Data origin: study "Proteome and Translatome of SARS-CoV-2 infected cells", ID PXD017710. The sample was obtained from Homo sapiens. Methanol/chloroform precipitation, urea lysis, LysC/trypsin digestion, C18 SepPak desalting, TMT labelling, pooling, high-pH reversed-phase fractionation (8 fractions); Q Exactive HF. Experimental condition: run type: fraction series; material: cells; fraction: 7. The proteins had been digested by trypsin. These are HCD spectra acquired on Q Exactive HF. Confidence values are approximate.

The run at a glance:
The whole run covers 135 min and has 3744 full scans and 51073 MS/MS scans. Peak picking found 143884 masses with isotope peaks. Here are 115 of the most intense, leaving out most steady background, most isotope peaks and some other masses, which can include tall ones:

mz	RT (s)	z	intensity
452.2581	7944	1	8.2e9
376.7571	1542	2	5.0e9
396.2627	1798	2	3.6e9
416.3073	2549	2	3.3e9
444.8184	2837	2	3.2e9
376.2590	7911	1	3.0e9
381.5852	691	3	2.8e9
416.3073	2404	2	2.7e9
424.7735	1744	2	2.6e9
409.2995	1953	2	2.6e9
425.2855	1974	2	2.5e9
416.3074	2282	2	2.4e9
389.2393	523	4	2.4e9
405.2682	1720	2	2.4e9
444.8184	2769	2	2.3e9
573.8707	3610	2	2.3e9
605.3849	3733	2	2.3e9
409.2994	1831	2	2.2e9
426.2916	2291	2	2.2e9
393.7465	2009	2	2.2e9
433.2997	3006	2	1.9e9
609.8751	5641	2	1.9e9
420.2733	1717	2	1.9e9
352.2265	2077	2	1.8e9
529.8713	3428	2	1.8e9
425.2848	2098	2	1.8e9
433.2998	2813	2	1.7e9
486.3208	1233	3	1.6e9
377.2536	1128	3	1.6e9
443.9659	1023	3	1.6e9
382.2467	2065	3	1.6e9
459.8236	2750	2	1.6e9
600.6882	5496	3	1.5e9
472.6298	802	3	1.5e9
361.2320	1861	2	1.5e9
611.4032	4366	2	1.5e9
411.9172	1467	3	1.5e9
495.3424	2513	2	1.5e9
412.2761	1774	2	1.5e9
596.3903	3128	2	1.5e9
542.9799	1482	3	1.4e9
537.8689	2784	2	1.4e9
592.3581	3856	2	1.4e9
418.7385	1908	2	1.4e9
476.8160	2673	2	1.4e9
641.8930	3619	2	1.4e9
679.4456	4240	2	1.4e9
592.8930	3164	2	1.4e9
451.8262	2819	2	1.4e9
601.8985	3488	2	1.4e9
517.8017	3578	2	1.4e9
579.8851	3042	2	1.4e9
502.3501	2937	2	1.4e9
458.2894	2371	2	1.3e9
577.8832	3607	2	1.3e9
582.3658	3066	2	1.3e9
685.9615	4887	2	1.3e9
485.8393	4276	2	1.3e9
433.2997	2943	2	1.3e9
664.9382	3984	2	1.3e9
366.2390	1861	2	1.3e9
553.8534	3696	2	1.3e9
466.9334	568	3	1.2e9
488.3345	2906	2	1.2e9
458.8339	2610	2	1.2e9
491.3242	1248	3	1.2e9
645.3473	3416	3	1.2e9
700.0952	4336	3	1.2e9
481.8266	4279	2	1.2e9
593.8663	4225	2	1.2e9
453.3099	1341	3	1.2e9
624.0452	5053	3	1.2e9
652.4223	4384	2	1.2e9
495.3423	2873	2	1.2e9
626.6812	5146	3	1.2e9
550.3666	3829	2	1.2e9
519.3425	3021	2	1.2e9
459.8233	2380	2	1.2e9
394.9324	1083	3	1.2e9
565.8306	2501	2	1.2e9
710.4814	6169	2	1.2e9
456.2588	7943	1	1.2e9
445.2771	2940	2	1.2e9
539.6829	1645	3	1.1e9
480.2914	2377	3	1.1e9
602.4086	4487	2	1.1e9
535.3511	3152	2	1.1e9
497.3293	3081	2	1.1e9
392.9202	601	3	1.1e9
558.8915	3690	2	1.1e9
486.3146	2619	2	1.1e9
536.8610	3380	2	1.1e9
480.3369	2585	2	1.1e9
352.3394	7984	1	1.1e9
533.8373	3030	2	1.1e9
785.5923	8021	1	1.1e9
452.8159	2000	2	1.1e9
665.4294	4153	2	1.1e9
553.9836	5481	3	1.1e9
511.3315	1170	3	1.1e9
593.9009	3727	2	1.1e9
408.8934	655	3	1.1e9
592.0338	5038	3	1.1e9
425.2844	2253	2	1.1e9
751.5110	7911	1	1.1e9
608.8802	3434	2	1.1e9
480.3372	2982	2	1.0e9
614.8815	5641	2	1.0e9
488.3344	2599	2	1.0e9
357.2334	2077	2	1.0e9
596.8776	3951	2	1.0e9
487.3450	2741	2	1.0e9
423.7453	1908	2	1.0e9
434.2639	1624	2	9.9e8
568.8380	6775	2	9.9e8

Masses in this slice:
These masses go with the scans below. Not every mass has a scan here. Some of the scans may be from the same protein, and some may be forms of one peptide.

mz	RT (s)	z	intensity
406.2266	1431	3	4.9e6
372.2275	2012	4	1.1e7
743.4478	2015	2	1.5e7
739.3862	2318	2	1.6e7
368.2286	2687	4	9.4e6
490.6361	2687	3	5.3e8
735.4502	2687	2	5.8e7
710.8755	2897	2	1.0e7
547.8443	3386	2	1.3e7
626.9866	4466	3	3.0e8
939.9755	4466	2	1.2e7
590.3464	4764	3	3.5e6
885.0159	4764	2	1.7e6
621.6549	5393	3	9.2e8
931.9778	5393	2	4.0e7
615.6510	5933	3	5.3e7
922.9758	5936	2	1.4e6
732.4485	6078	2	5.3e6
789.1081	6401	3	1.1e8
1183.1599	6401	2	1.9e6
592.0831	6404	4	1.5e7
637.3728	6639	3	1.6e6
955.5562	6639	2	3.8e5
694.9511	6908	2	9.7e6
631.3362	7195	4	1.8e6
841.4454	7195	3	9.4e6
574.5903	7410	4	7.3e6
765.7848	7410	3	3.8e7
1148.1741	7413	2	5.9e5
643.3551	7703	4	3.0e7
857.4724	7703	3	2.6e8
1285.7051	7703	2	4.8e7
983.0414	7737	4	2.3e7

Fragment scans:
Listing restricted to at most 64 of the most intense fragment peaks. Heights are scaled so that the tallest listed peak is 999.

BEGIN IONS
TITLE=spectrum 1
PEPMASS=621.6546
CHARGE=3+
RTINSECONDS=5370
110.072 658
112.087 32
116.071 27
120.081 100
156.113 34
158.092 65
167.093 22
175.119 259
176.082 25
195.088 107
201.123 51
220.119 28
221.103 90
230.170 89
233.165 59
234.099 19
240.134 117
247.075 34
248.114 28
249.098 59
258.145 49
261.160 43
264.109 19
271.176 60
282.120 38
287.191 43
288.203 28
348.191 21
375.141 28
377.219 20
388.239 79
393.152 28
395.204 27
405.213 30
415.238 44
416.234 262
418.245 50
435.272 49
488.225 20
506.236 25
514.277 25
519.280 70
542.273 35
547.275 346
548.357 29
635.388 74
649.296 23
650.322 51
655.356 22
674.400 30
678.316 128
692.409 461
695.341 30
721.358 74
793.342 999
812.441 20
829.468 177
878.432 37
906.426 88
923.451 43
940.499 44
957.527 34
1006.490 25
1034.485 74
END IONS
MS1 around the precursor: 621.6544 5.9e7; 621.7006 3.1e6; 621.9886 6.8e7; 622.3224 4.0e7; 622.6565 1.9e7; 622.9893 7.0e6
Fragment assignments: y1 +R 175.119 | y2 +L 288.203 | y3 +F 435.272 | y4 +L 548.357 | y5 +S 635.388 | y6 +G 692.409 | y7 +H 829.468 | y7^2+ 415.238 | y8 +Q 957.527 | b1 +(tmt)-G 287.191 | b2 +E 416.234 | b3 +M 547.275 | b4 +M 678.316 | b5 +D 793.342 | b6 +L 906.426 | b7 +Q 1034.485 | y1-NH3 158.092 | y2-NH3 271.176 | y3-NH3 418.245 | y6-H2O 674.400 | y7-NH3 812.441 | y8-NH3 940.499 | b10-H2O^2+ 649.296 | a2 388.239 | a3 519.280 | a4 650.322 | a6 878.432 | a7 1006.490 | internal HG-CO 167.093 | internal HG 195.088 | internal SL 201.123 | internal LF-CO 233.165 | internal GSL-H2O 240.134 | internal MD 247.075 | internal GSL 258.145 | internal LF 261.160 | internal HGS-H2O 264.109 | internal HGS 282.120 | internal SLF 348.191 | internal HGSL 395.204 | internal GSLF 405.213 | imm(H) 110.072 | imm(R-NH3) 112.087 | imm(F) 120.081 | intact tag 230.170
Peptide call: (tmt)-GEMMDLQHGSLFLR (confident)
From: L-lactate dehydrogenase A chain (LDHA, P00338)

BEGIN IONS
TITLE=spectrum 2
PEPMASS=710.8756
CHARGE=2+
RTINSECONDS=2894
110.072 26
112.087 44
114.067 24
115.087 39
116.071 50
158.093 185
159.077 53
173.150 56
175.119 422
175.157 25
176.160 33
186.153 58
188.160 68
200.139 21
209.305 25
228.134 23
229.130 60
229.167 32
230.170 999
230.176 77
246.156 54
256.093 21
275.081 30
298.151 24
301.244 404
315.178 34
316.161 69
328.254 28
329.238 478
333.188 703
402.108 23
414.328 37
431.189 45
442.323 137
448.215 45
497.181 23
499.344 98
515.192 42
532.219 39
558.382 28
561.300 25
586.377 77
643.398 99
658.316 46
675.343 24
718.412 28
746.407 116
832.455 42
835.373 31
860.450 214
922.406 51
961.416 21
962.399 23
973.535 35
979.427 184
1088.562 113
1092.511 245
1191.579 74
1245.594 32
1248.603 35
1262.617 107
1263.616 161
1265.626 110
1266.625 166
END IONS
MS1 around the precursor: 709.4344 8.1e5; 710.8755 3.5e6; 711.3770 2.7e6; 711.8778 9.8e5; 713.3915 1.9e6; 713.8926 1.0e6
Fragment assignments: y1 +R 175.119 | y2 +A 246.156 | y3 +S 333.188 | y4 +D 448.215 | y5 +L 561.300 | y6 +N 675.343 | y8 +GC 835.373 | y9 +S 922.406 | y10 +G 979.427 | y11 +I 1092.511 | b1 +(tmt)-V 329.238 | b2 +I 442.323 | b3 +G 499.344 | b4 +S 586.377 | b5 +G 643.398 | b6 +C 746.407 | b7 +N 860.450 | b8 +L 973.535 | b9 +D 1088.562 | y1-NH3 158.093 | y2-NH3 229.130 | y3-H2O 315.178 | y3-NH3 316.161 | y4-NH3 431.189 | y6-NH3 658.316 | y10-H2O 961.416 | y10-NH3 962.399 | a1 301.244 | a2 414.328 | a4 558.382 | a6 718.412 | a7 832.455 | internal SA 159.077 | internal NL-CO 200.139 | internal NL 228.134 | internal GCN 275.081 | imm(R-NH3) 112.087 | intact tag 230.170
Peptide call: (tmt)-VIGSGCNLDSAR (confident)
From: L-lactate dehydrogenase A chain (LDHA, P00338) (or a close relative)

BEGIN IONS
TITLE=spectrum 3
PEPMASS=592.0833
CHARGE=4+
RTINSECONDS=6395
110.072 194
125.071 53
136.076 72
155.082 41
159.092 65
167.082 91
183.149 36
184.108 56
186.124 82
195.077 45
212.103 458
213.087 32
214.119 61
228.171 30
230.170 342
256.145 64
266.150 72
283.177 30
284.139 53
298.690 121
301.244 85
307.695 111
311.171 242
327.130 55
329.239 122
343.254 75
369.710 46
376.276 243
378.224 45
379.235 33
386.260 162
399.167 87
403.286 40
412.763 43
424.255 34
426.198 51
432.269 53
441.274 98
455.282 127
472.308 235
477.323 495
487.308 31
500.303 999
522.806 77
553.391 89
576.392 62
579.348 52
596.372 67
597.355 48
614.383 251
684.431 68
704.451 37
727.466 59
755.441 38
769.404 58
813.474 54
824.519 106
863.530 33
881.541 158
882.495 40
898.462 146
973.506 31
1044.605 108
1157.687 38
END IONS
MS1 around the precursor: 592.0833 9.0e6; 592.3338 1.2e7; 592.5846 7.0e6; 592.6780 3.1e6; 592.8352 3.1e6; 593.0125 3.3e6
Fragment assignments: y1 +K(tmt) 376.276 | y2 +T 477.323 | y3 +H 614.383 | y3^2+ 307.695 | y4 +L 727.466 | y5 +P 824.519 | y5^2+ 412.763 | y6 +G 881.541 | y6^2+ 441.274 | y7 +Y 1044.605 | y7^2+ 522.806 | y8 +L 1157.687 | y8^2+ 579.348 | b1 +(tmt)-V 329.239 | b2 +G 386.260 | b3 +N 500.303 | b4 +P 597.355 | b6 +WD 898.462 | y3-H2O 596.372 | y3-H2O^2+ 298.690 | y6-H2O 863.530 | y6-H2O^2+ 432.269 | a1 301.244 | a3 472.308 | internal GP 155.082 | internal NP-CO 184.108 | internal NV-CO 186.124 | internal NP 212.103 | internal DP 213.087 | internal NV 214.119 | internal PW-CO 256.145 | internal PW 284.139 | internal PNV 311.171 | internal DPN 327.130 | internal PWD 399.167 | internal PNVL 424.255 | internal DPNV 426.198 | imm(H) 110.072 | imm(Y) 136.076 | imm(W) 159.092 | intact tag 230.170
Peptide call: (tmt)-VGNPWDPNVLYGPLHTK(tmt) (confident)
From: Alpha-aminoadipic semialdehyde dehydrogenase (ALDH7A1, P49419)

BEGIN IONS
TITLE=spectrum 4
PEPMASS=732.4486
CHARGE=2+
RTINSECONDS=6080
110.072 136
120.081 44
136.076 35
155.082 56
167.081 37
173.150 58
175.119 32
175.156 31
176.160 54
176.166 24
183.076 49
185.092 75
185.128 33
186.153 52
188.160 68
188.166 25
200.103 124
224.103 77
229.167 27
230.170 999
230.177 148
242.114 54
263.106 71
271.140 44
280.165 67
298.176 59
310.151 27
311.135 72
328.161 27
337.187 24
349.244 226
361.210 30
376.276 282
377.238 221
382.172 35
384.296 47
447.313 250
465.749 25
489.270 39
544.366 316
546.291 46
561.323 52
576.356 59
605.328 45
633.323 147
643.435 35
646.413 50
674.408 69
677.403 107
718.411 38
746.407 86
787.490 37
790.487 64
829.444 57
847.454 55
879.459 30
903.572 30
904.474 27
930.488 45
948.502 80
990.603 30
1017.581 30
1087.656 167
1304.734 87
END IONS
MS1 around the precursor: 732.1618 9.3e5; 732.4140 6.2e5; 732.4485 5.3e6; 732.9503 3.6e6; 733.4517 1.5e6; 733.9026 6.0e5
Fragment assignments: y1 +K(tmt) 376.276 | y2 +A 447.313 | y3 +E 576.356 | y4 +T 677.403 | y5 +L 790.487 | y6 +L 903.572 | y7 +S 990.603 | y8 +P 1087.656 | b1 +(tmt)-F 377.238 | b3 +PS 561.323 | b4 +L 674.408 | b5 +L 787.490 | b7 +TE 1017.581 | a1 349.244 | a4 646.413 | internal PSL-H2O 280.165 | internal PSL 298.176 | imm(F) 120.081 | intact tag 230.170
Peptide call: (tmt)-FPSLLTEAK(tmt) (confident)
From: DCN1-like protein 3 (DCUN1D3, Q8IWE4)

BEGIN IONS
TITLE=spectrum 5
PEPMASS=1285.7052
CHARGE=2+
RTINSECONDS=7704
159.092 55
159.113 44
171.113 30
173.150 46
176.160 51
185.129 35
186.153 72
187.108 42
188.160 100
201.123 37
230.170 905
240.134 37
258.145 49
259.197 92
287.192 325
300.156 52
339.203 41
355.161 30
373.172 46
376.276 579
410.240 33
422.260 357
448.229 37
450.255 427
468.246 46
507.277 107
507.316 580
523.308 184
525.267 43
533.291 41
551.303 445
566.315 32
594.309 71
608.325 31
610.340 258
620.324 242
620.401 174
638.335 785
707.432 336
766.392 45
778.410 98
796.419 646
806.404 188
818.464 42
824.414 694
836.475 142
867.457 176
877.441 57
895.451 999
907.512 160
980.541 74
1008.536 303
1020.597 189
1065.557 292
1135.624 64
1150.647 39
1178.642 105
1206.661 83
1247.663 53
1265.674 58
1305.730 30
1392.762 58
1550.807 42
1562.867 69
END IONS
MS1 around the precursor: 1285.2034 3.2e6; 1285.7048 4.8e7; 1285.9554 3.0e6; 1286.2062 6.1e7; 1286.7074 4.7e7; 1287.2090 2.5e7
Fragment assignments: y1 +K(tmt) 376.276 | y2 +M 507.316 | y3 +I 620.401 | y4 +S 707.432 | y5 +E 836.475 | y6 +A 907.512 | y7 +L 1020.597 | y8 +D 1135.624 | y9 +A 1206.661 | y10 +V 1305.730 | y11 +S 1392.762 | y13 +GL 1562.867 | b1 +(tmt)-G 287.192 | b2 +Y 450.255 | b3 +T 551.303 | b4 +S 638.335 | b5 +W 824.414 | b6 +A 895.451 | b7 +I 1008.536 | b8 +G 1065.557 | b9 +L 1178.642 | b10 +S 1265.674 | b13 +VAD 1550.807 | y5-H2O 818.464 | b3-H2O 533.291 | b4-H2O 620.324 | b5-H2O 806.404 | b6-H2O 877.441 | b10-H2O 1247.663 | a1 259.197 | a2 422.260 | a3 523.308 | a4 610.340 | a5 796.419 | a6 867.457 | a7 980.541 | a9 1150.647 | internal SV-CO 159.113 | internal IG 171.113 | internal AI 185.129 | internal SV 187.108 | internal LS 201.123 | internal GLS-H2O 240.134 | internal GLS 258.145 | internal ADL 300.156 | internal SVAD 373.172 | imm(W) 159.092 | intact tag 230.170
Peptide call: (tmt)-GYTSWAIGLSVADLAESIMK(tmt) (confident)
From: L-lactate dehydrogenase A chain (LDHA, P00338)

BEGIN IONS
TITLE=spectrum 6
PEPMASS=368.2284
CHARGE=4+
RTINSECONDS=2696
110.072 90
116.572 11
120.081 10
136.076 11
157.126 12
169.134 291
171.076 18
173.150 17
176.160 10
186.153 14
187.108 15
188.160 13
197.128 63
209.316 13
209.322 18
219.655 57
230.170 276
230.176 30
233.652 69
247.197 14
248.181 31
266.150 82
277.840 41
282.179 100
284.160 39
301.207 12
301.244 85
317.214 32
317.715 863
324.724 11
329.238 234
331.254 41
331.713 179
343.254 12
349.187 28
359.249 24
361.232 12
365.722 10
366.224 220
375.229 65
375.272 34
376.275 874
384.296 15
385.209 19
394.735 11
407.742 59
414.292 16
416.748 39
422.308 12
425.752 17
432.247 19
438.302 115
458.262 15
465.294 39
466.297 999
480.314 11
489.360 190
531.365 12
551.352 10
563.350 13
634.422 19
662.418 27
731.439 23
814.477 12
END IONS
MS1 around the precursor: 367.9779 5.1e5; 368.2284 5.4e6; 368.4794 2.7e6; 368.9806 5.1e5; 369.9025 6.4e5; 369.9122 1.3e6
Fragment assignments: y1 +K(tmt) 376.275 | y2 +I 489.360 | y4^2+ +TM 361.232 | b1 +(tmt)-V 329.238 | b2 +H 466.297 | b2^2+ 233.652 | b3 +P 563.350 | b3^2+ 282.179 | b4 +V 662.418 | b4^2+ 331.713 | b5^2+ +S 375.229 | b6^2+ +T 425.752 | y1-NH3 359.249 | b5-H2O 731.439 | b5-H2O^2+ 366.224 | b6-H2O^2+ 416.748 | a1 301.244 | a2 438.302 | a4 634.422 | internal PV-CO 169.134 | internal VS 187.108 | internal PV 197.128 | internal PVS-H2O 266.150 | internal PVS 284.160 | internal PVST 385.209 | imm(H) 110.072 | intact tag 230.170
Peptide call: (tmt)-VHPVSTMIK(tmt) (confident)
From: L-lactate dehydrogenase A chain (LDHA, P00338)

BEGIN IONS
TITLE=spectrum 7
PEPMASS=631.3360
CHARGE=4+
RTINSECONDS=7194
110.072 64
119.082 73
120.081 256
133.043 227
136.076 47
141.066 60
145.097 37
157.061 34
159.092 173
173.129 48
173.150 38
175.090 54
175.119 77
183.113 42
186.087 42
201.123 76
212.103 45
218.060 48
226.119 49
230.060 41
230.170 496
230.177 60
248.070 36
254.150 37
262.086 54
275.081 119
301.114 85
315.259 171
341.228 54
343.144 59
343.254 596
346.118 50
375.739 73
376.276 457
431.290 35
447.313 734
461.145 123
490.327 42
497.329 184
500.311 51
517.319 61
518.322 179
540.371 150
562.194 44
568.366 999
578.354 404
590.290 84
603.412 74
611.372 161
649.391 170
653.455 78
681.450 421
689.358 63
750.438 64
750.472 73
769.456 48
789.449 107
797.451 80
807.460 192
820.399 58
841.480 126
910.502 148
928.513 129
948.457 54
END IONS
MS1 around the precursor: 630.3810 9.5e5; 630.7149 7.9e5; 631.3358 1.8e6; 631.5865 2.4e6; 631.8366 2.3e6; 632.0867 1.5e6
Fragment assignments: y1 +K(tmt) 376.276 | y2 +A 447.313 | y3 +M 578.354 | y4 +A 649.391 | y5 +T 750.438 | y6 +G 807.460 | b1 +(tmt)-L 343.254 | b3 +PG 497.329 | b4 +A 568.366 | b5 +I 681.450 | b6 +C(cam) 841.480 | b7 +S 928.513 | y6-H2O 789.449 | b7-H2O 910.502 | a1 315.259 | a4 540.371 | a5 653.455 | internal SL-CO 173.129 | internal SL-H2O 183.113 | internal GGA 186.087 | internal SL 201.123 | internal C(cam)G 218.060 | internal PGA 226.119 | internal C(cam)S-H2O 230.060 | internal C(cam)S 248.070 | internal TC(cam) 262.086 | internal C(cam)GG 275.081 | internal GGAD 301.114 | internal C(cam)GGA 346.118 | imm(C(cam)) 133.043 | intact tag 230.170
Peptide call: (tmt)-LPGAIC(cam)SLTC(cam)GGADIGTAMAK(tmt) (confident)
From: Alpha-aminoadipic semialdehyde dehydrogenase (ALDH7A1, P49419)
Looks chimeric with: (tmt)-IPGNWFQMVSAQER, 3+, precursor 631.33. Ions: y1 175.119 | y5 590.290 | b4 611.372 | y6 689.358 | b5 797.451 | y7 820.399 | y8 948.457

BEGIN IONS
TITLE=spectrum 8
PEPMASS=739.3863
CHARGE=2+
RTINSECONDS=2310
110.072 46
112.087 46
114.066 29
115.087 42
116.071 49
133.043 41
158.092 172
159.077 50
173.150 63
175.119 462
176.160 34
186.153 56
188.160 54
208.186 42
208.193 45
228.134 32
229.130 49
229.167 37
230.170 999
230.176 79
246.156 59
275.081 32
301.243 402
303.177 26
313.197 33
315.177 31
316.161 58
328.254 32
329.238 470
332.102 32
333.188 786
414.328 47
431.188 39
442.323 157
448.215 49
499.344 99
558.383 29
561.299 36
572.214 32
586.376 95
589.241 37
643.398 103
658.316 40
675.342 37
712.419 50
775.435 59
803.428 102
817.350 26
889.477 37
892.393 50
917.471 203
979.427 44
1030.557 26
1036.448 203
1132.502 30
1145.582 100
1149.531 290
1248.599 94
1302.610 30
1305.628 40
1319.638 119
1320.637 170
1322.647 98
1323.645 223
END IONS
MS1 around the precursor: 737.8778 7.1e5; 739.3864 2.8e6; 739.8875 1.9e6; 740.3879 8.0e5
Compared with scan 2, the neutral mass is about 57.02 Da heavier. Recurring here: that scan's b4, b5, y1, y2, y3, y4, y5 and y6. Shifted by that mass: that scan's b6 to 803.428, b7 to 917.471, b8 to 1030.557, b9 to 1145.582, y8 to 892.393.
Fragment assignments: y1 +R 175.119 | y2 +A 246.156 | y3 +S 333.188 | y4 +D 448.215 | y5 +L 561.299 | y6 +N 675.342 | y8 +GC(cam) 892.393 | y9 +S 979.427 | y10 +G 1036.448 | y11 +I 1149.531 | b1 +(tmt)-V 329.238 | b2 +I 442.323 | b3 +G 499.344 | b4 +S 586.376 | b5 +G 643.398 | b6 +C(cam) 803.428 | b7 +N 917.471 | b8 +L 1030.557 | b9 +D 1145.582 | y1-NH3 158.092 | y2-NH3 229.130 | y3-H2O 315.177 | y3-NH3 316.161 | y4-NH3 431.188 | y6-NH3 658.316 | y11-NH3 1132.502 | a1 301.243 | a2 414.328 | a4 558.383 | a6 775.435 | a7 889.477 | internal SA 159.077 | internal NL 228.134 | internal C(cam)N 275.081 | internal GC(cam)N 332.102 | imm(R-NH3) 112.087 | imm(C(cam)) 133.043 | intact tag 230.170
Peptide call: (tmt)-VIGSGC(cam)NLDSAR (confident)
From: L-lactate dehydrogenase A chain (LDHA, P00338) (or a close relative)

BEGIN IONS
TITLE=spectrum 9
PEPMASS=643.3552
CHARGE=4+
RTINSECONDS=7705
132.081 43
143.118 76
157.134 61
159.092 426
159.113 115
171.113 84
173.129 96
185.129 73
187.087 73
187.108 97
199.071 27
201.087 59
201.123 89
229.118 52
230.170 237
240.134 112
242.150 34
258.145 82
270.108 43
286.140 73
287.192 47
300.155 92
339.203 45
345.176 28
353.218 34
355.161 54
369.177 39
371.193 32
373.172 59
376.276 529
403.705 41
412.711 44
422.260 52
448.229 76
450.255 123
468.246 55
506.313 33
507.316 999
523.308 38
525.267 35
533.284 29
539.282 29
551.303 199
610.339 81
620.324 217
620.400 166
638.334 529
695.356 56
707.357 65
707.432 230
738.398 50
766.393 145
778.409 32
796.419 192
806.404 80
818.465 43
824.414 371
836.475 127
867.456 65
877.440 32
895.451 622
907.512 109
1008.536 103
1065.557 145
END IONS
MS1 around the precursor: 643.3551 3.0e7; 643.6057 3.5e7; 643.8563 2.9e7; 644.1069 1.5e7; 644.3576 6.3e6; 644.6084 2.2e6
The same neutral mass as scan 5, at another charge and at about the same time. Shared peaks include that scan's b7, b8, y1, y2, y3, y4, y5 and y6.
Fragment assignments: y1 +K(tmt) 376.276 | y2 +M 507.316 | y3 +I 620.400 | y4 +S 707.432 | y5 +E 836.475 | y6 +A 907.512 | b1 +(tmt)-G 287.192 | b2 +Y 450.255 | b3 +T 551.303 | b4 +S 638.334 | b5 +W 824.414 | b6 +A 895.451 | b7 +I 1008.536 | b8 +G 1065.557 | y5-H2O 818.465 | b4-H2O 620.324 | b5-H2O 806.404 | b6-H2O 877.440 | a2 422.260 | a3 523.308 | a4 610.339 | a5 796.419 | a6 867.456 | internal IG-CO 143.118 | internal AI-CO 157.134 | internal SV-CO 159.113 | internal IG 171.113 | internal LS-CO 173.129 | internal AI 185.129 | internal SV 187.108 | internal AE 201.087 | internal LS 201.123 | internal DL 229.118 | internal GLS-H2O 240.134 | internal AIG 242.150 | internal GLS 258.145 | internal VAD 286.140 | internal ADL 300.155 | internal ADLA 371.193 | internal SVAD 373.172 | imm(W) 159.092 | intact tag 230.170
Peptide call: (tmt)-GYTSWAIGLSVADLAESIMK(tmt) (confident)
From: L-lactate dehydrogenase A chain (LDHA, P00338)

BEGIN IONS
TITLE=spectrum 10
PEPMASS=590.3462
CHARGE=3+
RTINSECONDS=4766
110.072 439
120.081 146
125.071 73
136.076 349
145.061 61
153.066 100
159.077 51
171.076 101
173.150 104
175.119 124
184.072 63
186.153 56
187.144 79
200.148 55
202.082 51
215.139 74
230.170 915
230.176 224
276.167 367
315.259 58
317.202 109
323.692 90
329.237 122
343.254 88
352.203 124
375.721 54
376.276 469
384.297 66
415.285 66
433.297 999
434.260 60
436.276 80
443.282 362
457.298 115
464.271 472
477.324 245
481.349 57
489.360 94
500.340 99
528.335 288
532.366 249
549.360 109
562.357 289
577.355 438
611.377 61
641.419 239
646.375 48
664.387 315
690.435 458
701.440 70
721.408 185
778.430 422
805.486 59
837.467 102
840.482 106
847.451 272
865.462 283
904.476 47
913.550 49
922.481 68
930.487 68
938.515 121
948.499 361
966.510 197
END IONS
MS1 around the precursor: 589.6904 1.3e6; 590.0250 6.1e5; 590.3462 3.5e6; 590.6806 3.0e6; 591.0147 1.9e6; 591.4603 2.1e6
Fragment assignments: y1 +K(tmt) 376.276 | y2 +G 433.297 | y3 +V 532.366 | y5 +TG 690.435 | b1 +(tmt)-S 317.202 | b2 +F 464.271 | b3 +I 577.355 | b4 +S 664.387 | b5 +G 721.408 | b6 +G 778.430 | b7 +S 865.462 | b8 +T 966.510 | y2-H2O 415.285 | b4-H2O 646.375 | b7-H2O 847.451 | b8-H2O 948.499 | a2 436.276 | a3 549.360 | a7 837.467 | a8 938.515 | internal SG 145.061 | internal TG 159.077 | internal SGG-H2O 184.072 | internal TI-CO 187.144 | internal SGG 202.082 | internal TI 215.139 | imm(F) 120.081 | intact tag 230.170
Peptide call: (tmt)-SFISGGSTITGVGK(tmt) (confident)
From: Hepatocyte growth factor receptor (MET, P08581)

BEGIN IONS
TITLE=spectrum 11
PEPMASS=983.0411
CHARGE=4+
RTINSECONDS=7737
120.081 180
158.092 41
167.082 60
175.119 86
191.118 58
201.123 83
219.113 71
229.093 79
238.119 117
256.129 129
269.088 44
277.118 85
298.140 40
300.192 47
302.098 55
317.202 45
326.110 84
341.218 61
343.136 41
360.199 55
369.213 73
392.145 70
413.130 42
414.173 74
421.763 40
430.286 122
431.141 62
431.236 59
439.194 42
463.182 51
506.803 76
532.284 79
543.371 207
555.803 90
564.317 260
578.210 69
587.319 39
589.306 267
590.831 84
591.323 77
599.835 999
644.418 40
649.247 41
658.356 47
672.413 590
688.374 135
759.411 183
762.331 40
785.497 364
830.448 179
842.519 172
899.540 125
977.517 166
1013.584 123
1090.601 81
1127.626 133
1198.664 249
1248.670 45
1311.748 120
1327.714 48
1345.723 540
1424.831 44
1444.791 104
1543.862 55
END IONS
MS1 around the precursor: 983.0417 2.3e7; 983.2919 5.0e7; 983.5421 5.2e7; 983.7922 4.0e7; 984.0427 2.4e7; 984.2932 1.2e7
Fragment assignments: y1 +R 175.119 | y3 +GQ 360.199 | y4 +A 431.236 | y5 +T 532.284 | y6 +G 589.306 | y7 +V 688.374 | y8 +A 759.411 | y9 +A 830.448 | y10 +F 977.517 | y11 +L 1090.601 | y13 +SA 1248.670 | y14 +P 1345.723 | y15 +V 1444.791 | y16 +V 1543.862 | b1 +(tmt)-S 317.202 | b2 +L 430.286 | b3 +L 543.371 | b4 +E 672.413 | b5 +L 785.497 | b6 +G 842.519 | b7 +G 899.540 | b8 +N 1013.584 | b9 +N 1127.626 | b10 +A 1198.664 | b11 +I 1311.748 | b12 +I 1424.831 | y1-NH3 158.092 | y14-H2O 1327.714 | a4 644.418 | internal AF-CO 191.118 | internal LS 201.123 | internal AF 219.113 | internal NN 229.093 | internal PSA-H2O 238.119 | internal PSA 256.129 | internal FE 277.118 | internal SLV 300.192 | internal DAD 302.098 | internal GGNN 343.136 | internal PSAL 369.213 | internal FED 392.145 | internal EDAD 431.141 | internal AFED 463.182 | internal PSALFA 587.319 | imm(F) 120.081
Peptide call: (tmt)-SLLELGGNNAIIAFEDADLSLVVPSALFAAVGTAGQR (confident)
From: Alpha-aminoadipic semialdehyde dehydrogenase (ALDH7A1, P49419)

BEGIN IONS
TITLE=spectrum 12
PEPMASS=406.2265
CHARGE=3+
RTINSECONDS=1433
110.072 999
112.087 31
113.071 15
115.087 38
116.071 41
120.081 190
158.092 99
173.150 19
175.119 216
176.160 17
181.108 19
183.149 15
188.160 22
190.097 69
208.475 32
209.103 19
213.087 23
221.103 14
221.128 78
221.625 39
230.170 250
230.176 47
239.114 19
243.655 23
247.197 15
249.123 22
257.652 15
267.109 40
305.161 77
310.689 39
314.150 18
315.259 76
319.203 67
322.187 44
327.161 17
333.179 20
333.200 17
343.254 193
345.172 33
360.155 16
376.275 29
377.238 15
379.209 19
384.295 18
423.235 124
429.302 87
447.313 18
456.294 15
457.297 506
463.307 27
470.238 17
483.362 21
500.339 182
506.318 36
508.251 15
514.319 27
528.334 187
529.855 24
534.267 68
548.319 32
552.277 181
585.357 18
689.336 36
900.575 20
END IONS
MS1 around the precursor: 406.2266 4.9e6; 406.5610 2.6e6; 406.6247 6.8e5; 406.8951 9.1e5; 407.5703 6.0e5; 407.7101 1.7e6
Fragment assignments: y1 +R 175.119 | y2 +F 322.187 | y3 +T 423.235 | y4 +E 552.277 | y5 +H 689.336 | y5^2+ 345.172 | b1 +(tmt)-L 343.254 | b2 +N 457.297 | b3 +A 528.334 | b4^2+ +H 333.200 | y1-NH3 158.092 | y2-NH3 305.161 | y4-H2O 534.267 | a1 315.259 | a2 429.302 | a3 500.339 | internal AH-CO 181.108 | internal AH 209.103 | internal TF-CO 221.128 | internal HE-CO 239.114 | internal TF 249.123 | internal HE 267.109 | imm(H) 110.072 | imm(R-NH3) 112.087 | imm(F) 120.081 | intact tag 230.170
Peptide call: (tmt)-LNAHETFR (confident)
From: Integrin beta-8 (ITGB8, P26012)

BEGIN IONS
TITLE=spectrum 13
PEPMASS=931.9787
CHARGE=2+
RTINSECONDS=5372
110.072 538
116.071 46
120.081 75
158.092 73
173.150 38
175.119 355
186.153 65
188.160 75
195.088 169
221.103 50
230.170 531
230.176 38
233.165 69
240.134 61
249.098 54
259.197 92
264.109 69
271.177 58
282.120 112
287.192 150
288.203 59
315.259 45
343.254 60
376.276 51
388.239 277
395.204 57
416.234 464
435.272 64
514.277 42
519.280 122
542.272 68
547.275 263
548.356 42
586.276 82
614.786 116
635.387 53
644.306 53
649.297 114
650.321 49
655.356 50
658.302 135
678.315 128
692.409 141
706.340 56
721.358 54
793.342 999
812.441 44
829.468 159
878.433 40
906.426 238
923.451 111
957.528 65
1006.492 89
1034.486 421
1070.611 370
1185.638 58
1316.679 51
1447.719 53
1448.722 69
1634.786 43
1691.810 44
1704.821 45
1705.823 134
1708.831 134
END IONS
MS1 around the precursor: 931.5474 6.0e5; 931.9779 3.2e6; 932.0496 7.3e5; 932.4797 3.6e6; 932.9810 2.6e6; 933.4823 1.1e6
The same neutral mass as scan 1, at another charge and at about the same time. Shared peaks include that scan's y1, y2, y3, y4, y5, y6, y7 and y8.
Fragment assignments: y1 +R 175.119 | y2 +L 288.203 | y3 +F 435.272 | y4 +L 548.356 | y5 +S 635.387 | y6 +G 692.409 | y7 +H 829.468 | y8 +Q 957.528 | y9 +L 1070.611 | y10 +D 1185.638 | y11 +M 1316.679 | y12 +M 1447.719 | b1 +(tmt)-G 287.192 | b2 +E 416.234 | b3 +M 547.275 | b4 +M 678.315 | b5 +D 793.342 | b6 +L 906.426 | b7 +Q 1034.486 | b8^2+ +H 586.276 | b9^2+ +G 614.786 | b10^2+ +S 658.302 | y1-NH3 158.092 | y2-NH3 271.177 | y7-NH3 812.441 | b10-H2O^2+ 649.297 | a1 259.197 | a2 388.239 | a3 519.280 | a4 650.321 | a6 878.433 | a7 1006.492 | internal HG 195.088 | internal HGS-H2O 264.109 | internal HGS 282.120 | internal HGSL 395.204 | imm(H) 110.072 | imm(F) 120.081 | intact tag 230.170 | y12 iso1 1448.722
Peptide call: (tmt)-GEMMDLQHGSLFLR (confident)
From: L-lactate dehydrogenase A chain (LDHA, P00338)

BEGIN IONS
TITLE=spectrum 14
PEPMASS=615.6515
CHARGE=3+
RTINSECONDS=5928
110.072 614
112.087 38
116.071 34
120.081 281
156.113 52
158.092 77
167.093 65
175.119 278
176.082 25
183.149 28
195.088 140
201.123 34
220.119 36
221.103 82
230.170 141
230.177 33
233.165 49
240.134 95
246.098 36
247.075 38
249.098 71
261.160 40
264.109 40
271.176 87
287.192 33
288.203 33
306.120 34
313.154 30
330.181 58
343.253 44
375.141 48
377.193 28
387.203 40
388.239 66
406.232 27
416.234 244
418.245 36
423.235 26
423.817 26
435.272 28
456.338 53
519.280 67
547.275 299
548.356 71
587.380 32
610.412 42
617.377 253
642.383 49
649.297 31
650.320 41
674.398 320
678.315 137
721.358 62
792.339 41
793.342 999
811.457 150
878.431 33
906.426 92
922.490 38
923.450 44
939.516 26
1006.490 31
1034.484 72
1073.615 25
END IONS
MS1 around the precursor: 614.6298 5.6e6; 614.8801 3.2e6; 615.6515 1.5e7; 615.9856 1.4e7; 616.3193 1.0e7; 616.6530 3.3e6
Compared with scan 1, this peptide measures about 18.01 Da lighter. The peaks in common include scan 1's b4, b5, b6, b7, y1, y2, y3 and y4. Moved by the same mass, divided by the ion's charge: that scan's y5 to 617.377, y6 to 674.398, y7 to 811.457, y7^2+ to 406.232, y8 to 939.516.
Fragment assignments: y1 +R 175.119 | y2 +L 288.203 | y3 +F 435.272 | y4 +L 548.356 | y5 +S(-h2o) 617.377 | y6 +G 674.398 | y7 +H 811.457 | y7^2+ 406.232 | y8 +Q 939.516 | b1 +(tmt)-G 287.192 | b2 +E 416.234 | b3 +M 547.275 | b4 +M 678.315 | b5 +D 793.342 | b6 +L 906.426 | b7 +Q 1034.484 | b10^2+ +HGS(-h2o) 649.297 | y1-NH3 158.092 | y2-NH3 271.176 | y3-NH3 418.245 | y8-NH3 922.490 | a2 388.239 | a3 519.280 | a4 650.320 | a6 878.431 | a7 1006.490 | internal HG-CO 167.093 | internal HG 195.088 | internal LF-CO 233.165 | internal GS(-h2o)L 240.134 | internal HGS(-h2o)-H2O 246.098 | internal MD 247.075 | internal LF 261.160 | internal HGS(-h2o) 264.109 | internal S(-h2o)LF 330.181 | internal HGS(-h2o)L 377.193 | internal GS(-h2o)LF 387.203 | imm(H) 110.072 | imm(R-NH3) 112.087 | imm(F) 120.081 | intact tag 230.170
Peptide call: (tmt)-GEMMDLQHGS(-h2o)LFLR (probable)
From: L-lactate dehydrogenase A chain (LDHA, P00338)

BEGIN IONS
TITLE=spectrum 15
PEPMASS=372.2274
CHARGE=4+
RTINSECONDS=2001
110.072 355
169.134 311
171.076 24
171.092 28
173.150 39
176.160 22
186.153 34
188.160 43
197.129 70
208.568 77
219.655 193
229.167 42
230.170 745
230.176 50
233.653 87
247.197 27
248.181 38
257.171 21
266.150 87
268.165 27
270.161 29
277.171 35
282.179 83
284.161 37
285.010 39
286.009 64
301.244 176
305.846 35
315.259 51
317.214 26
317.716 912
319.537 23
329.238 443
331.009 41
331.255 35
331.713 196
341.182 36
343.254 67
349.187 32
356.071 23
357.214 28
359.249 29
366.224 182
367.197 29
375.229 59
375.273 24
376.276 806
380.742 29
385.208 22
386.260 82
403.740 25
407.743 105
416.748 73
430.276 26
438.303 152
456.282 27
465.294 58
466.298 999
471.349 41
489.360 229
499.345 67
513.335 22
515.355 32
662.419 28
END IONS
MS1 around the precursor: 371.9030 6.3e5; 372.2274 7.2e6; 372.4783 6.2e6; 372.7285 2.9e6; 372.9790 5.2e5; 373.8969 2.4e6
Compared with scan 6, this peptide measures about 16.00 Da heavier. Shared peaks include scan 6's b2, b2^2+, b3^2+, b4, b4^2+, b5^2+, y1 and y2.
Fragment assignments: y1 +K(tmt) 376.276 | y2 +I 489.360 | b1 +(tmt)-V 329.238 | b2 +H 466.298 | b2^2+ 233.653 | b3^2+ +P 282.179 | b4 +V 662.419 | b4^2+ 331.713 | b5^2+ +S 375.229 | y1-NH3 359.249 | y2-H2O 471.349 | y5-H2O^2+ 403.740 | b5-H2O^2+ 366.224 | b6-H2O^2+ 416.748 | a1 301.244 | a2 438.303 | internal PV-CO 169.134 | internal PV 197.129 | internal PVS-H2O 266.150 | internal PVS 284.161 | internal PVST 385.208 | imm(H) 110.072 | intact tag 230.170
Peptide call: (tmt)-VHPVSTM(ox)IK(tmt) (confident)
From: L-lactate dehydrogenase A chain (LDHA, P00338)

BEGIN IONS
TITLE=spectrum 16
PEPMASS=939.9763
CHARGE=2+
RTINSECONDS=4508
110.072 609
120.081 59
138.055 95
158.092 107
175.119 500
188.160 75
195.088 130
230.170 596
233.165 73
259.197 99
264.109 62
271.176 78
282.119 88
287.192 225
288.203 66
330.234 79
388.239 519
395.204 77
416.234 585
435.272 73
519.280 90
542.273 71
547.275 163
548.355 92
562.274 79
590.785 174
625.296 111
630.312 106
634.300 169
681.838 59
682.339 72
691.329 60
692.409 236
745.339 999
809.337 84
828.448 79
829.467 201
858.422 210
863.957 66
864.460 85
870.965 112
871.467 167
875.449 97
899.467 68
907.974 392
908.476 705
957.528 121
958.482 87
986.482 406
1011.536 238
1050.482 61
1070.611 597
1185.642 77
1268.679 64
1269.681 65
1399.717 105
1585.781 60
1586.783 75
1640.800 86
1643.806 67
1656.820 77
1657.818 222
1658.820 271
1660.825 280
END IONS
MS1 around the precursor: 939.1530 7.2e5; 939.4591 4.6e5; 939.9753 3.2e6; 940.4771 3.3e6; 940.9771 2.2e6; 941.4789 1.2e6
Against scan 13, this peptide measures about 16.00 Da heavier. Shared peaks include that scan's y2, y3, y4, y6, y7, y8, y9 and y10. Moved by the same mass: scan 13's b5 to 809.337, b7 to 1050.482.
Fragment assignments: y1 +R 175.119 | y2 +L 288.203 | y3 +F 435.272 | y4 +L 548.355 | y6 +GS 692.409 | y7 +H 829.467 | y8 +Q 957.528 | y9 +L 1070.611 | y10 +D 1185.642 | b1 +(tmt)-G 287.192 | b2 +E 416.234 | b3 +M 547.275 | b5 +M(ox)D 809.337 | b7 +LQ 1050.482 | y1-NH3 158.092 | y2-NH3 271.176 | y11-CH4SO 1268.679 | y12-CH4SO 1399.717 | b4-CH4SO 630.312 | b5-CH4SO 745.339 | b6-CH4SO 858.422 | b7-CH4SO 986.482 | a1 259.197 | a2 388.239 | a3 519.280 | parent-CH4SO^2+ 907.974 | internal HGS-H2O 264.109 | internal HGS 282.119 | internal HGSL 395.204 | imm(H) 110.072 | imm(F) 120.081 | intact tag 230.170 | parent-CH4SO^2+ iso1 908.476 | y11-CH4SO iso1 1269.681
Peptide call: (tmt)-GEMM(ox)DLQHGSLFLR (confident)
From: L-lactate dehydrogenase A chain (LDHA, P00338)

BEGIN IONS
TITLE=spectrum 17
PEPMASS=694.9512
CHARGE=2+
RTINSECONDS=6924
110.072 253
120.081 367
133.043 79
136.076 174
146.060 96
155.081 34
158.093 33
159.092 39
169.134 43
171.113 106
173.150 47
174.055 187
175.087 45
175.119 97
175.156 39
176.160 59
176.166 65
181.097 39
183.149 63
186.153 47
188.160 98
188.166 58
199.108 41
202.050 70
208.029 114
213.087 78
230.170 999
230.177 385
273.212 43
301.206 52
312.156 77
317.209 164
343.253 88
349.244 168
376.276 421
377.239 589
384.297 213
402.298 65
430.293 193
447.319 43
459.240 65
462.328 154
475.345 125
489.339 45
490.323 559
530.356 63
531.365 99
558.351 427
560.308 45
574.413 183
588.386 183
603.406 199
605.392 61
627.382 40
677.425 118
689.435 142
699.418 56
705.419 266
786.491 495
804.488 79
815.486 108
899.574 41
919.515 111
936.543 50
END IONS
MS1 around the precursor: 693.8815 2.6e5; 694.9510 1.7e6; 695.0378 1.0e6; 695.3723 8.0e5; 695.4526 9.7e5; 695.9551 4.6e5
Fragment assignments: y1 +K(tmt) 376.276 | y2 +V 475.345 | y3 +V 574.413 | y4 +N(deam) 689.435 | y5 +P 786.491 | y6 +I 899.574 | b1 +(tmt)-F 377.239 | b2 +I 490.323 | b3 +I 603.406 | b5 +PN(deam) 815.486 | a1 349.244 | a2 462.328 | internal PN(deam)V 312.156 | imm(F) 120.081 | intact tag 230.170
Peptide call: (tmt)-FIIPN(deam)VVK(tmt) (confident)
From: L-lactate dehydrogenase A chain (LDHA, P00338)

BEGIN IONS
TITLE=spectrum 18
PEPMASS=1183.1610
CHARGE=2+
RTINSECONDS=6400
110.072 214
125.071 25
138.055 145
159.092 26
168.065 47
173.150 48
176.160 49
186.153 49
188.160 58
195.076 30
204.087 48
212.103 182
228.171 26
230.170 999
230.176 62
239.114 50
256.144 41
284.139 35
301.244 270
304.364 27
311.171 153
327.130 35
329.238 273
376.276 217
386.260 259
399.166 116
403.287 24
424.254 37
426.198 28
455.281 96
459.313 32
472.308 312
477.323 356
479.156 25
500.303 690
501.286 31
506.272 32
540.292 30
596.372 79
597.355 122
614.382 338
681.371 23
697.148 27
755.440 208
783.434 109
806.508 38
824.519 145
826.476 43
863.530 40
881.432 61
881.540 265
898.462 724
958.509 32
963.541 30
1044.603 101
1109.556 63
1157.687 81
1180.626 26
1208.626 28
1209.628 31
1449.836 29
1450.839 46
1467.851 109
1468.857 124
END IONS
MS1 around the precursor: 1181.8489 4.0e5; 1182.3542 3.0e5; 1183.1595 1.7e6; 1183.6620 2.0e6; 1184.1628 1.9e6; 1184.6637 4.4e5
The same neutral mass as scan 3, at another charge and at about the same time. Shared peaks include scan 3's b6, y1, y2, y3, y5, y6, y7 and y8.
Fragment assignments: y1 +K(tmt) 376.276 | y2 +T 477.323 | y3 +H 614.382 | y5 +PL 824.519 | y6 +G 881.540 | y7 +Y 1044.603 | y8 +L 1157.687 | y11 +PNV 1467.851 | b1 +(tmt)-V 329.238 | b2 +G 386.260 | b3 +N 500.303 | b4 +P 597.355 | b5 +W 783.434 | b6 +D 898.462 | b8 +PN 1109.556 | b9 +V 1208.626 | y2-H2O 459.313 | y3-H2O 596.372 | y5-H2O 806.508 | y6-H2O 863.530 | y11-H2O 1449.836 | b6-NH3 881.432 | a1 301.244 | a3 472.308 | a5 755.440 | a9 1180.626 | internal NP 212.103 | internal HT 239.114 | internal PW-CO 256.144 | internal PW 284.139 | internal PNV 311.171 | internal DPN 327.130 | internal PWD 399.166 | internal PNVL 424.254 | internal DPNV 426.198 | imm(H) 110.072 | imm(W) 159.092 | intact tag 230.170 | b9 iso1 1209.628 | y11-H2O iso1 1450.839 | y11 iso1 1468.857
Peptide call: (tmt)-VGNPWDPNVLYGPLHTK(tmt) (confident)
From: Alpha-aminoadipic semialdehyde dehydrogenase (ALDH7A1, P49419)

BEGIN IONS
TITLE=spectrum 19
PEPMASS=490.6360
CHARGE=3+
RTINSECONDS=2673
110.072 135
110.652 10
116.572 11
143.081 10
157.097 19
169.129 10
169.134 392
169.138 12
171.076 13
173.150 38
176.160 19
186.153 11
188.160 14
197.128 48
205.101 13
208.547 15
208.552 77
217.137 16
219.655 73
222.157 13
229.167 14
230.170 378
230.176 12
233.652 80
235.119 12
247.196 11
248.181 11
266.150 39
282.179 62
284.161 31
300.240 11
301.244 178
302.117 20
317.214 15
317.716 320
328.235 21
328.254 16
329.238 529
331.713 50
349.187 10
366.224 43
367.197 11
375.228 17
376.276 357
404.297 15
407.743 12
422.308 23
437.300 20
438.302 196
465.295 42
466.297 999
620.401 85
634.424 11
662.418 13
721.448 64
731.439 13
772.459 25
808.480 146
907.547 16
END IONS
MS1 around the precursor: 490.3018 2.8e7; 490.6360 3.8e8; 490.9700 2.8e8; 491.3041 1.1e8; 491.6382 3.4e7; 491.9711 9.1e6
The same neutral mass as scan 6, in a different charge state and at about the same time. Shared peaks include scan 6's b1, b2, b2^2+, b3^2+, b4, b4^2+, b5^2+ and y1.
Fragment assignments: y1 +K(tmt) 376.276 | y3 +MI 620.401 | y4 +T 721.448 | y5 +S 808.480 | y6 +V 907.547 | b1 +(tmt)-V 329.238 | b2 +H 466.297 | b2^2+ 233.652 | b3^2+ +P 282.179 | b4 +V 662.418 | b4^2+ 331.713 | b5^2+ +S 375.228 | b5-H2O 731.439 | b5-H2O^2+ 366.224 | a1 301.244 | a2 438.302 | a4 634.424 | internal PV-CO 169.134 | internal PV 197.128 | internal HP 235.119 | internal PVS-H2O 266.150 | internal PVS 284.161 | imm(H) 110.072 | intact tag 230.170
Peptide call: (tmt)-VHPVSTMIK(tmt) (confident)
From: L-lactate dehydrogenase A chain (LDHA, P00338)

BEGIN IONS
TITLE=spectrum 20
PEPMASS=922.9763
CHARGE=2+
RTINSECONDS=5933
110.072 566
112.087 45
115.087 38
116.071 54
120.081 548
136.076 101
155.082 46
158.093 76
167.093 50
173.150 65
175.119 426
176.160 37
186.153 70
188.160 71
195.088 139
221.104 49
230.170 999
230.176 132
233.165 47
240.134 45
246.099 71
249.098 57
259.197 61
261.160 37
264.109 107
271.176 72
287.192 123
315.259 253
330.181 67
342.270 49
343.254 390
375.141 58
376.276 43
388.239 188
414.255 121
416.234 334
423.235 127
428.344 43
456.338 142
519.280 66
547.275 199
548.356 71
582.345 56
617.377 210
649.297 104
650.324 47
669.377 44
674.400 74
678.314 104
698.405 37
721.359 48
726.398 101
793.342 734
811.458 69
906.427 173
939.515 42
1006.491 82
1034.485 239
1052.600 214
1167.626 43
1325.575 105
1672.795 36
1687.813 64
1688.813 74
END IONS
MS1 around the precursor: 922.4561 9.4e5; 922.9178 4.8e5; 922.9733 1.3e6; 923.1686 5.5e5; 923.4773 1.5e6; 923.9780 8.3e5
The same neutral mass as scan 14, in a different charge state and at about the same time. Recurring here: that scan's b7, b10^2+, y1, y4, y5, y6, y7 and y8.
Fragment assignments: y1 +R 175.119 | y4 +LFL 548.356 | y5 +S(-h2o) 617.377 | y6 +G 674.400 | y7 +H 811.458 | y8 +Q 939.515 | y9 +L 1052.600 | y10 +D 1167.626 | b1 +(tmt)-G 287.192 | b2 +E 416.234 | b3 +M 547.275 | b4 +M 678.314 | b5 +D 793.342 | b6 +L 906.427 | b7 +Q 1034.485 | b10^2+ +HGS(-h2o) 649.297 | y1-NH3 158.093 | y2-NH3 271.176 | a1 259.197 | a2 388.239 | a3 519.280 | a4 650.324 | a7 1006.491 | internal HG-CO 167.093 | internal HG 195.088 | internal LF-CO 233.165 | internal GS(-h2o)L 240.134 | internal HGS(-h2o)-H2O 246.099 | internal LF 261.160 | internal HGS(-h2o) 264.109 | internal S(-h2o)LF 330.181 | imm(H) 110.072 | imm(R-NH3) 112.087 | imm(F) 120.081 | intact tag 230.170
Peptide call: (tmt)-GEMMDLQHGS(-h2o)LFLR (probable)
From: L-lactate dehydrogenase A chain (LDHA, P00338)

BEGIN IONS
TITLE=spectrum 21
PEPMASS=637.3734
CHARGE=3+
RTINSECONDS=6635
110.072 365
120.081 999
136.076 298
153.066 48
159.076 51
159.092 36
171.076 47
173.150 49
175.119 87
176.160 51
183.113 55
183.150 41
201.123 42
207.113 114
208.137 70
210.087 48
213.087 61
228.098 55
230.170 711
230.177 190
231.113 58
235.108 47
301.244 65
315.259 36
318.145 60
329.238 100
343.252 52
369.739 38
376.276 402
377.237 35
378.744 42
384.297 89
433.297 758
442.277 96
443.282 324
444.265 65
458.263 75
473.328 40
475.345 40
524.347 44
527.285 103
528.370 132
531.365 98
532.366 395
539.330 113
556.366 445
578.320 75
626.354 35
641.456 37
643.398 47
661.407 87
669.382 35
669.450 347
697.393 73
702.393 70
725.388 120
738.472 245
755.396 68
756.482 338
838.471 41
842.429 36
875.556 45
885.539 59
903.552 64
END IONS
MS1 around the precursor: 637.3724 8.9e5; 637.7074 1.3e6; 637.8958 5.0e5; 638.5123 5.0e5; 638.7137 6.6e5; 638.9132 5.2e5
Fragment assignments: y1 +K(tmt) 376.276 | y2 +G 433.297 | y3 +V 532.366 | y4 +Q(deam) 661.407 | b1 +(tmt)-V 329.238 | b2 +N 443.282 | b3 +L 556.366 | b4 +L 669.450 | b5 +S 756.482 | b6 +F 903.552 | y4-H2O 643.398 | b5-H2O 738.472 | b6-H2O 885.539 | a1 301.244 | a3 528.370 | a4 641.456 | a6 875.556 | internal TG 159.076 | internal LS-H2O 183.113 | internal LS 201.123 | internal SF-CO 207.113 | internal SF 235.108 | imm(F) 120.081 | intact tag 230.170
Peptide call: (tmt)-VNLLSFTGSTQ(deam)VGK(tmt) (confident)
From: Alpha-aminoadipic semialdehyde dehydrogenase (ALDH7A1, P49419)

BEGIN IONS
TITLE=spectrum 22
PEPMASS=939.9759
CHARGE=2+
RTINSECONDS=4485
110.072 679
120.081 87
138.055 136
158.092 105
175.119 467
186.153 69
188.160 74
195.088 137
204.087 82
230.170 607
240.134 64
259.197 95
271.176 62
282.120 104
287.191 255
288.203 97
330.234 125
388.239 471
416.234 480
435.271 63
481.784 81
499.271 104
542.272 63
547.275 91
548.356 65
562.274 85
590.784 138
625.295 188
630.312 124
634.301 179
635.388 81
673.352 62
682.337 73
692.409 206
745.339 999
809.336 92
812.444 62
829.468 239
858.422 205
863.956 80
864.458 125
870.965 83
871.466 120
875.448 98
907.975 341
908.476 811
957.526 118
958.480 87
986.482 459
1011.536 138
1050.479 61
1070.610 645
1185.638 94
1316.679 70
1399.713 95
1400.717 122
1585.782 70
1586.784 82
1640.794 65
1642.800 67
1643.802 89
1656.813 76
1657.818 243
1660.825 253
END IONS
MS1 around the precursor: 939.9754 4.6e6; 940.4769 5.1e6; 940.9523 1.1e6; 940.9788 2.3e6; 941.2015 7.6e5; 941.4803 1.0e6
Same precursor as scan 16 and at about the same time. The peaks in common include that scan's y2, y3, y4, y6, y7, y8, y9 and y10.
Fragment assignments: y1 +R 175.119 | y2 +L 288.203 | y3 +F 435.271 | y4 +L 548.356 | y5 +S 635.388 | y6 +G 692.409 | y7 +H 829.468 | y8 +Q 957.526 | y9 +L 1070.610 | y10 +D 1185.638 | b1 +(tmt)-G 287.191 | b2 +E 416.234 | b3 +M 547.275 | b5 +M(ox)D 809.336 | b7 +LQ 1050.479 | y1-NH3 158.092 | y2-NH3 271.176 | y7-NH3 812.444 | y12-CH4SO 1399.713 | b4-CH4SO 630.312 | b5-CH4SO 745.339 | b6-CH4SO 858.422 | b7-CH4SO 986.482 | a1 259.197 | a2 388.239 | parent-CH4SO^2+ 907.975 | internal HGS 282.120 | imm(H) 110.072 | imm(F) 120.081 | intact tag 230.170 | y12-CH4SO iso1 1400.717
Peptide call: (tmt)-GEMM(ox)DLQHGSLFLR (likely) / (tmt)-GEM(ox)MDLQHGSLFLR (unlikely)
The site of the modification is ambiguous.
From: L-lactate dehydrogenase A chain (LDHA, P00338)

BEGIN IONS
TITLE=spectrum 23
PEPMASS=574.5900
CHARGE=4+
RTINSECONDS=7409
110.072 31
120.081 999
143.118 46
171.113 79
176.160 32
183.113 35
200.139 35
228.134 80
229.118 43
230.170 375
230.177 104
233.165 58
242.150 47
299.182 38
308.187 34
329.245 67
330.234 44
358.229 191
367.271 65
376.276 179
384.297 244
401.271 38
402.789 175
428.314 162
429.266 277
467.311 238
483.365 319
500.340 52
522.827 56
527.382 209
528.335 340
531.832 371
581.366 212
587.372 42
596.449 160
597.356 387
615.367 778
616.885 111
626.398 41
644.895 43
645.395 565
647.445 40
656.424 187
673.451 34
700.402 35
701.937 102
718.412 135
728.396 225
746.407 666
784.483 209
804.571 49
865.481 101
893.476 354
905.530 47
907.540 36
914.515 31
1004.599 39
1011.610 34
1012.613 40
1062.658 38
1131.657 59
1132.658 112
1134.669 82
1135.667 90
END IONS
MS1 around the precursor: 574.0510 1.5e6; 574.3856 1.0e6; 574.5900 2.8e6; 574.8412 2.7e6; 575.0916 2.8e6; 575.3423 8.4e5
Fragment assignments: y1 +K(tmt) 376.276 | y2^2+ +K(tmt) 367.271 | y3 +A 804.571 | y3^2+ 402.789 | y4^2+ +E 467.311 | y5 +E 1062.658 | y5^2+ 531.832 | y6^2+ +V 581.366 | y7^2+ +A 616.885 | y8^2+ +G 645.395 | y9^2+ +L 701.937 | b1 +(tmt)-Q 358.229 | b2 +A 429.266 | b3 +V 528.335 | b4 +S 615.367 | b5 +M 746.407 | b6 +F 893.476 | y5-H2O^2+ 522.827 | b4-H2O 597.356 | b5-H2O 728.396 | a1 330.234 | a2 401.271 | a3 500.340 | a4 587.372 | a5 718.412 | a6 865.481 | internal AV-CO 143.118 | internal AV 171.113 | internal GAV 228.134 | internal VE 229.118 | internal LGA 242.150 | imm(F) 120.081 | intact tag 230.170
Peptide call: (tmt)-QAVSMFLGAVEEAK(tmt)K(tmt) (confident)
From: Alpha-aminoadipic semialdehyde dehydrogenase (ALDH7A1, P49419)

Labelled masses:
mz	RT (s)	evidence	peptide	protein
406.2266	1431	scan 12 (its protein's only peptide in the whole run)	(tmt)-LNAHETFR	ITGB8 (rests on one peptide)
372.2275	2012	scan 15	(tmt)-VHPVSTM(ox)IK(tmt)	LDHA
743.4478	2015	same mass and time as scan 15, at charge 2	(tmt)-VHPVSTM(ox)IK(tmt)	LDHA
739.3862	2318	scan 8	(tmt)-VIGSGC(cam)NLDSAR	LDHA (or a close relative)
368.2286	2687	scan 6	(tmt)-VHPVSTMIK(tmt)	LDHA
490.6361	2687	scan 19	(tmt)-VHPVSTMIK(tmt)	LDHA
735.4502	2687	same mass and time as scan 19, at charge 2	(tmt)-VHPVSTMIK(tmt)	LDHA
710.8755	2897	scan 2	(tmt)-VIGSGCNLDSAR	LDHA (or a close relative)
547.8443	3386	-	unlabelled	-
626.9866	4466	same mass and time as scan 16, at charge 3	(tmt)-GEMM(ox)DLQHGSLFLR	LDHA
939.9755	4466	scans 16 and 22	(tmt)-GEMM(ox)DLQHGSLFLR	LDHA
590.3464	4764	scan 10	(tmt)-SFISGGSTITGVGK(tmt)	MET
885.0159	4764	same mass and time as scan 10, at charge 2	(tmt)-SFISGGSTITGVGK(tmt)	MET
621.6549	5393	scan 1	(tmt)-GEMMDLQHGSLFLR	LDHA
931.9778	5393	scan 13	(tmt)-GEMMDLQHGSLFLR	LDHA
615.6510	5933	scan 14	(tmt)-GEMMDLQHGS(-h2o)LFLR	LDHA
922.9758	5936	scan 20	(tmt)-GEMMDLQHGS(-h2o)LFLR	LDHA
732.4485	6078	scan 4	(tmt)-FPSLLTEAK(tmt)	DCUN1D3
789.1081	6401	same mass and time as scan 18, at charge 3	(tmt)-VGNPWDPNVLYGPLHTK(tmt)	ALDH7A1
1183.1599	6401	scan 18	(tmt)-VGNPWDPNVLYGPLHTK(tmt)	ALDH7A1
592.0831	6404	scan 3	(tmt)-VGNPWDPNVLYGPLHTK(tmt)	ALDH7A1
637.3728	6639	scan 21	(tmt)-VNLLSFTGSTQ(deam)VGK(tmt)	ALDH7A1
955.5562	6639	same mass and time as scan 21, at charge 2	(tmt)-VNLLSFTGSTQ(deam)VGK(tmt)	ALDH7A1
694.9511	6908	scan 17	(tmt)-FIIPN(deam)VVK(tmt)	LDHA
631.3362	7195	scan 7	(tmt)-LPGAIC(cam)SLTC(cam)GGADIGTAMAK(tmt)	ALDH7A1
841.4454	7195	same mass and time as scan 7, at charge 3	(tmt)-LPGAIC(cam)SLTC(cam)GGADIGTAMAK(tmt)	ALDH7A1
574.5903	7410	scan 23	(tmt)-QAVSMFLGAVEEAK(tmt)K(tmt)	ALDH7A1
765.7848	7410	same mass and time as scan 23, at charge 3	(tmt)-QAVSMFLGAVEEAK(tmt)K(tmt)	ALDH7A1
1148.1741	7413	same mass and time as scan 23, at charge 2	(tmt)-QAVSMFLGAVEEAK(tmt)K(tmt)	ALDH7A1
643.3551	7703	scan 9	(tmt)-GYTSWAIGLSVADLAESIMK(tmt)	LDHA
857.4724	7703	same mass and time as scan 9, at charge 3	(tmt)-GYTSWAIGLSVADLAESIMK(tmt)	LDHA
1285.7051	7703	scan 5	(tmt)-GYTSWAIGLSVADLAESIMK(tmt)	LDHA
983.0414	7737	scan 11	(tmt)-SLLELGGNNAIIAFEDADLSLVVPSALFAAVGTAGQR	ALDH7A1

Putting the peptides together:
- Scans 1, 2, 5, 6, 8, 9, 13, 14, 15, 16, 17, 19, 20 and 22: 5 peptides of L-lactate dehydrogenase A chain (LDHA, P00338). These scans cover residues 60-73, 119-126, 158-169, 246-265 and 270-278 of its 332 residues. 1 of the peptides could also come from a close relative.
- Scans 3, 7, 11, 18, 21 and 23: 5 peptides of Alpha-aminoadipic semialdehyde dehydrogenase (ALDH7A1, P49419). These scans cover residues 243-263, 267-280, 293-329 and 359-390 of its 539 residues.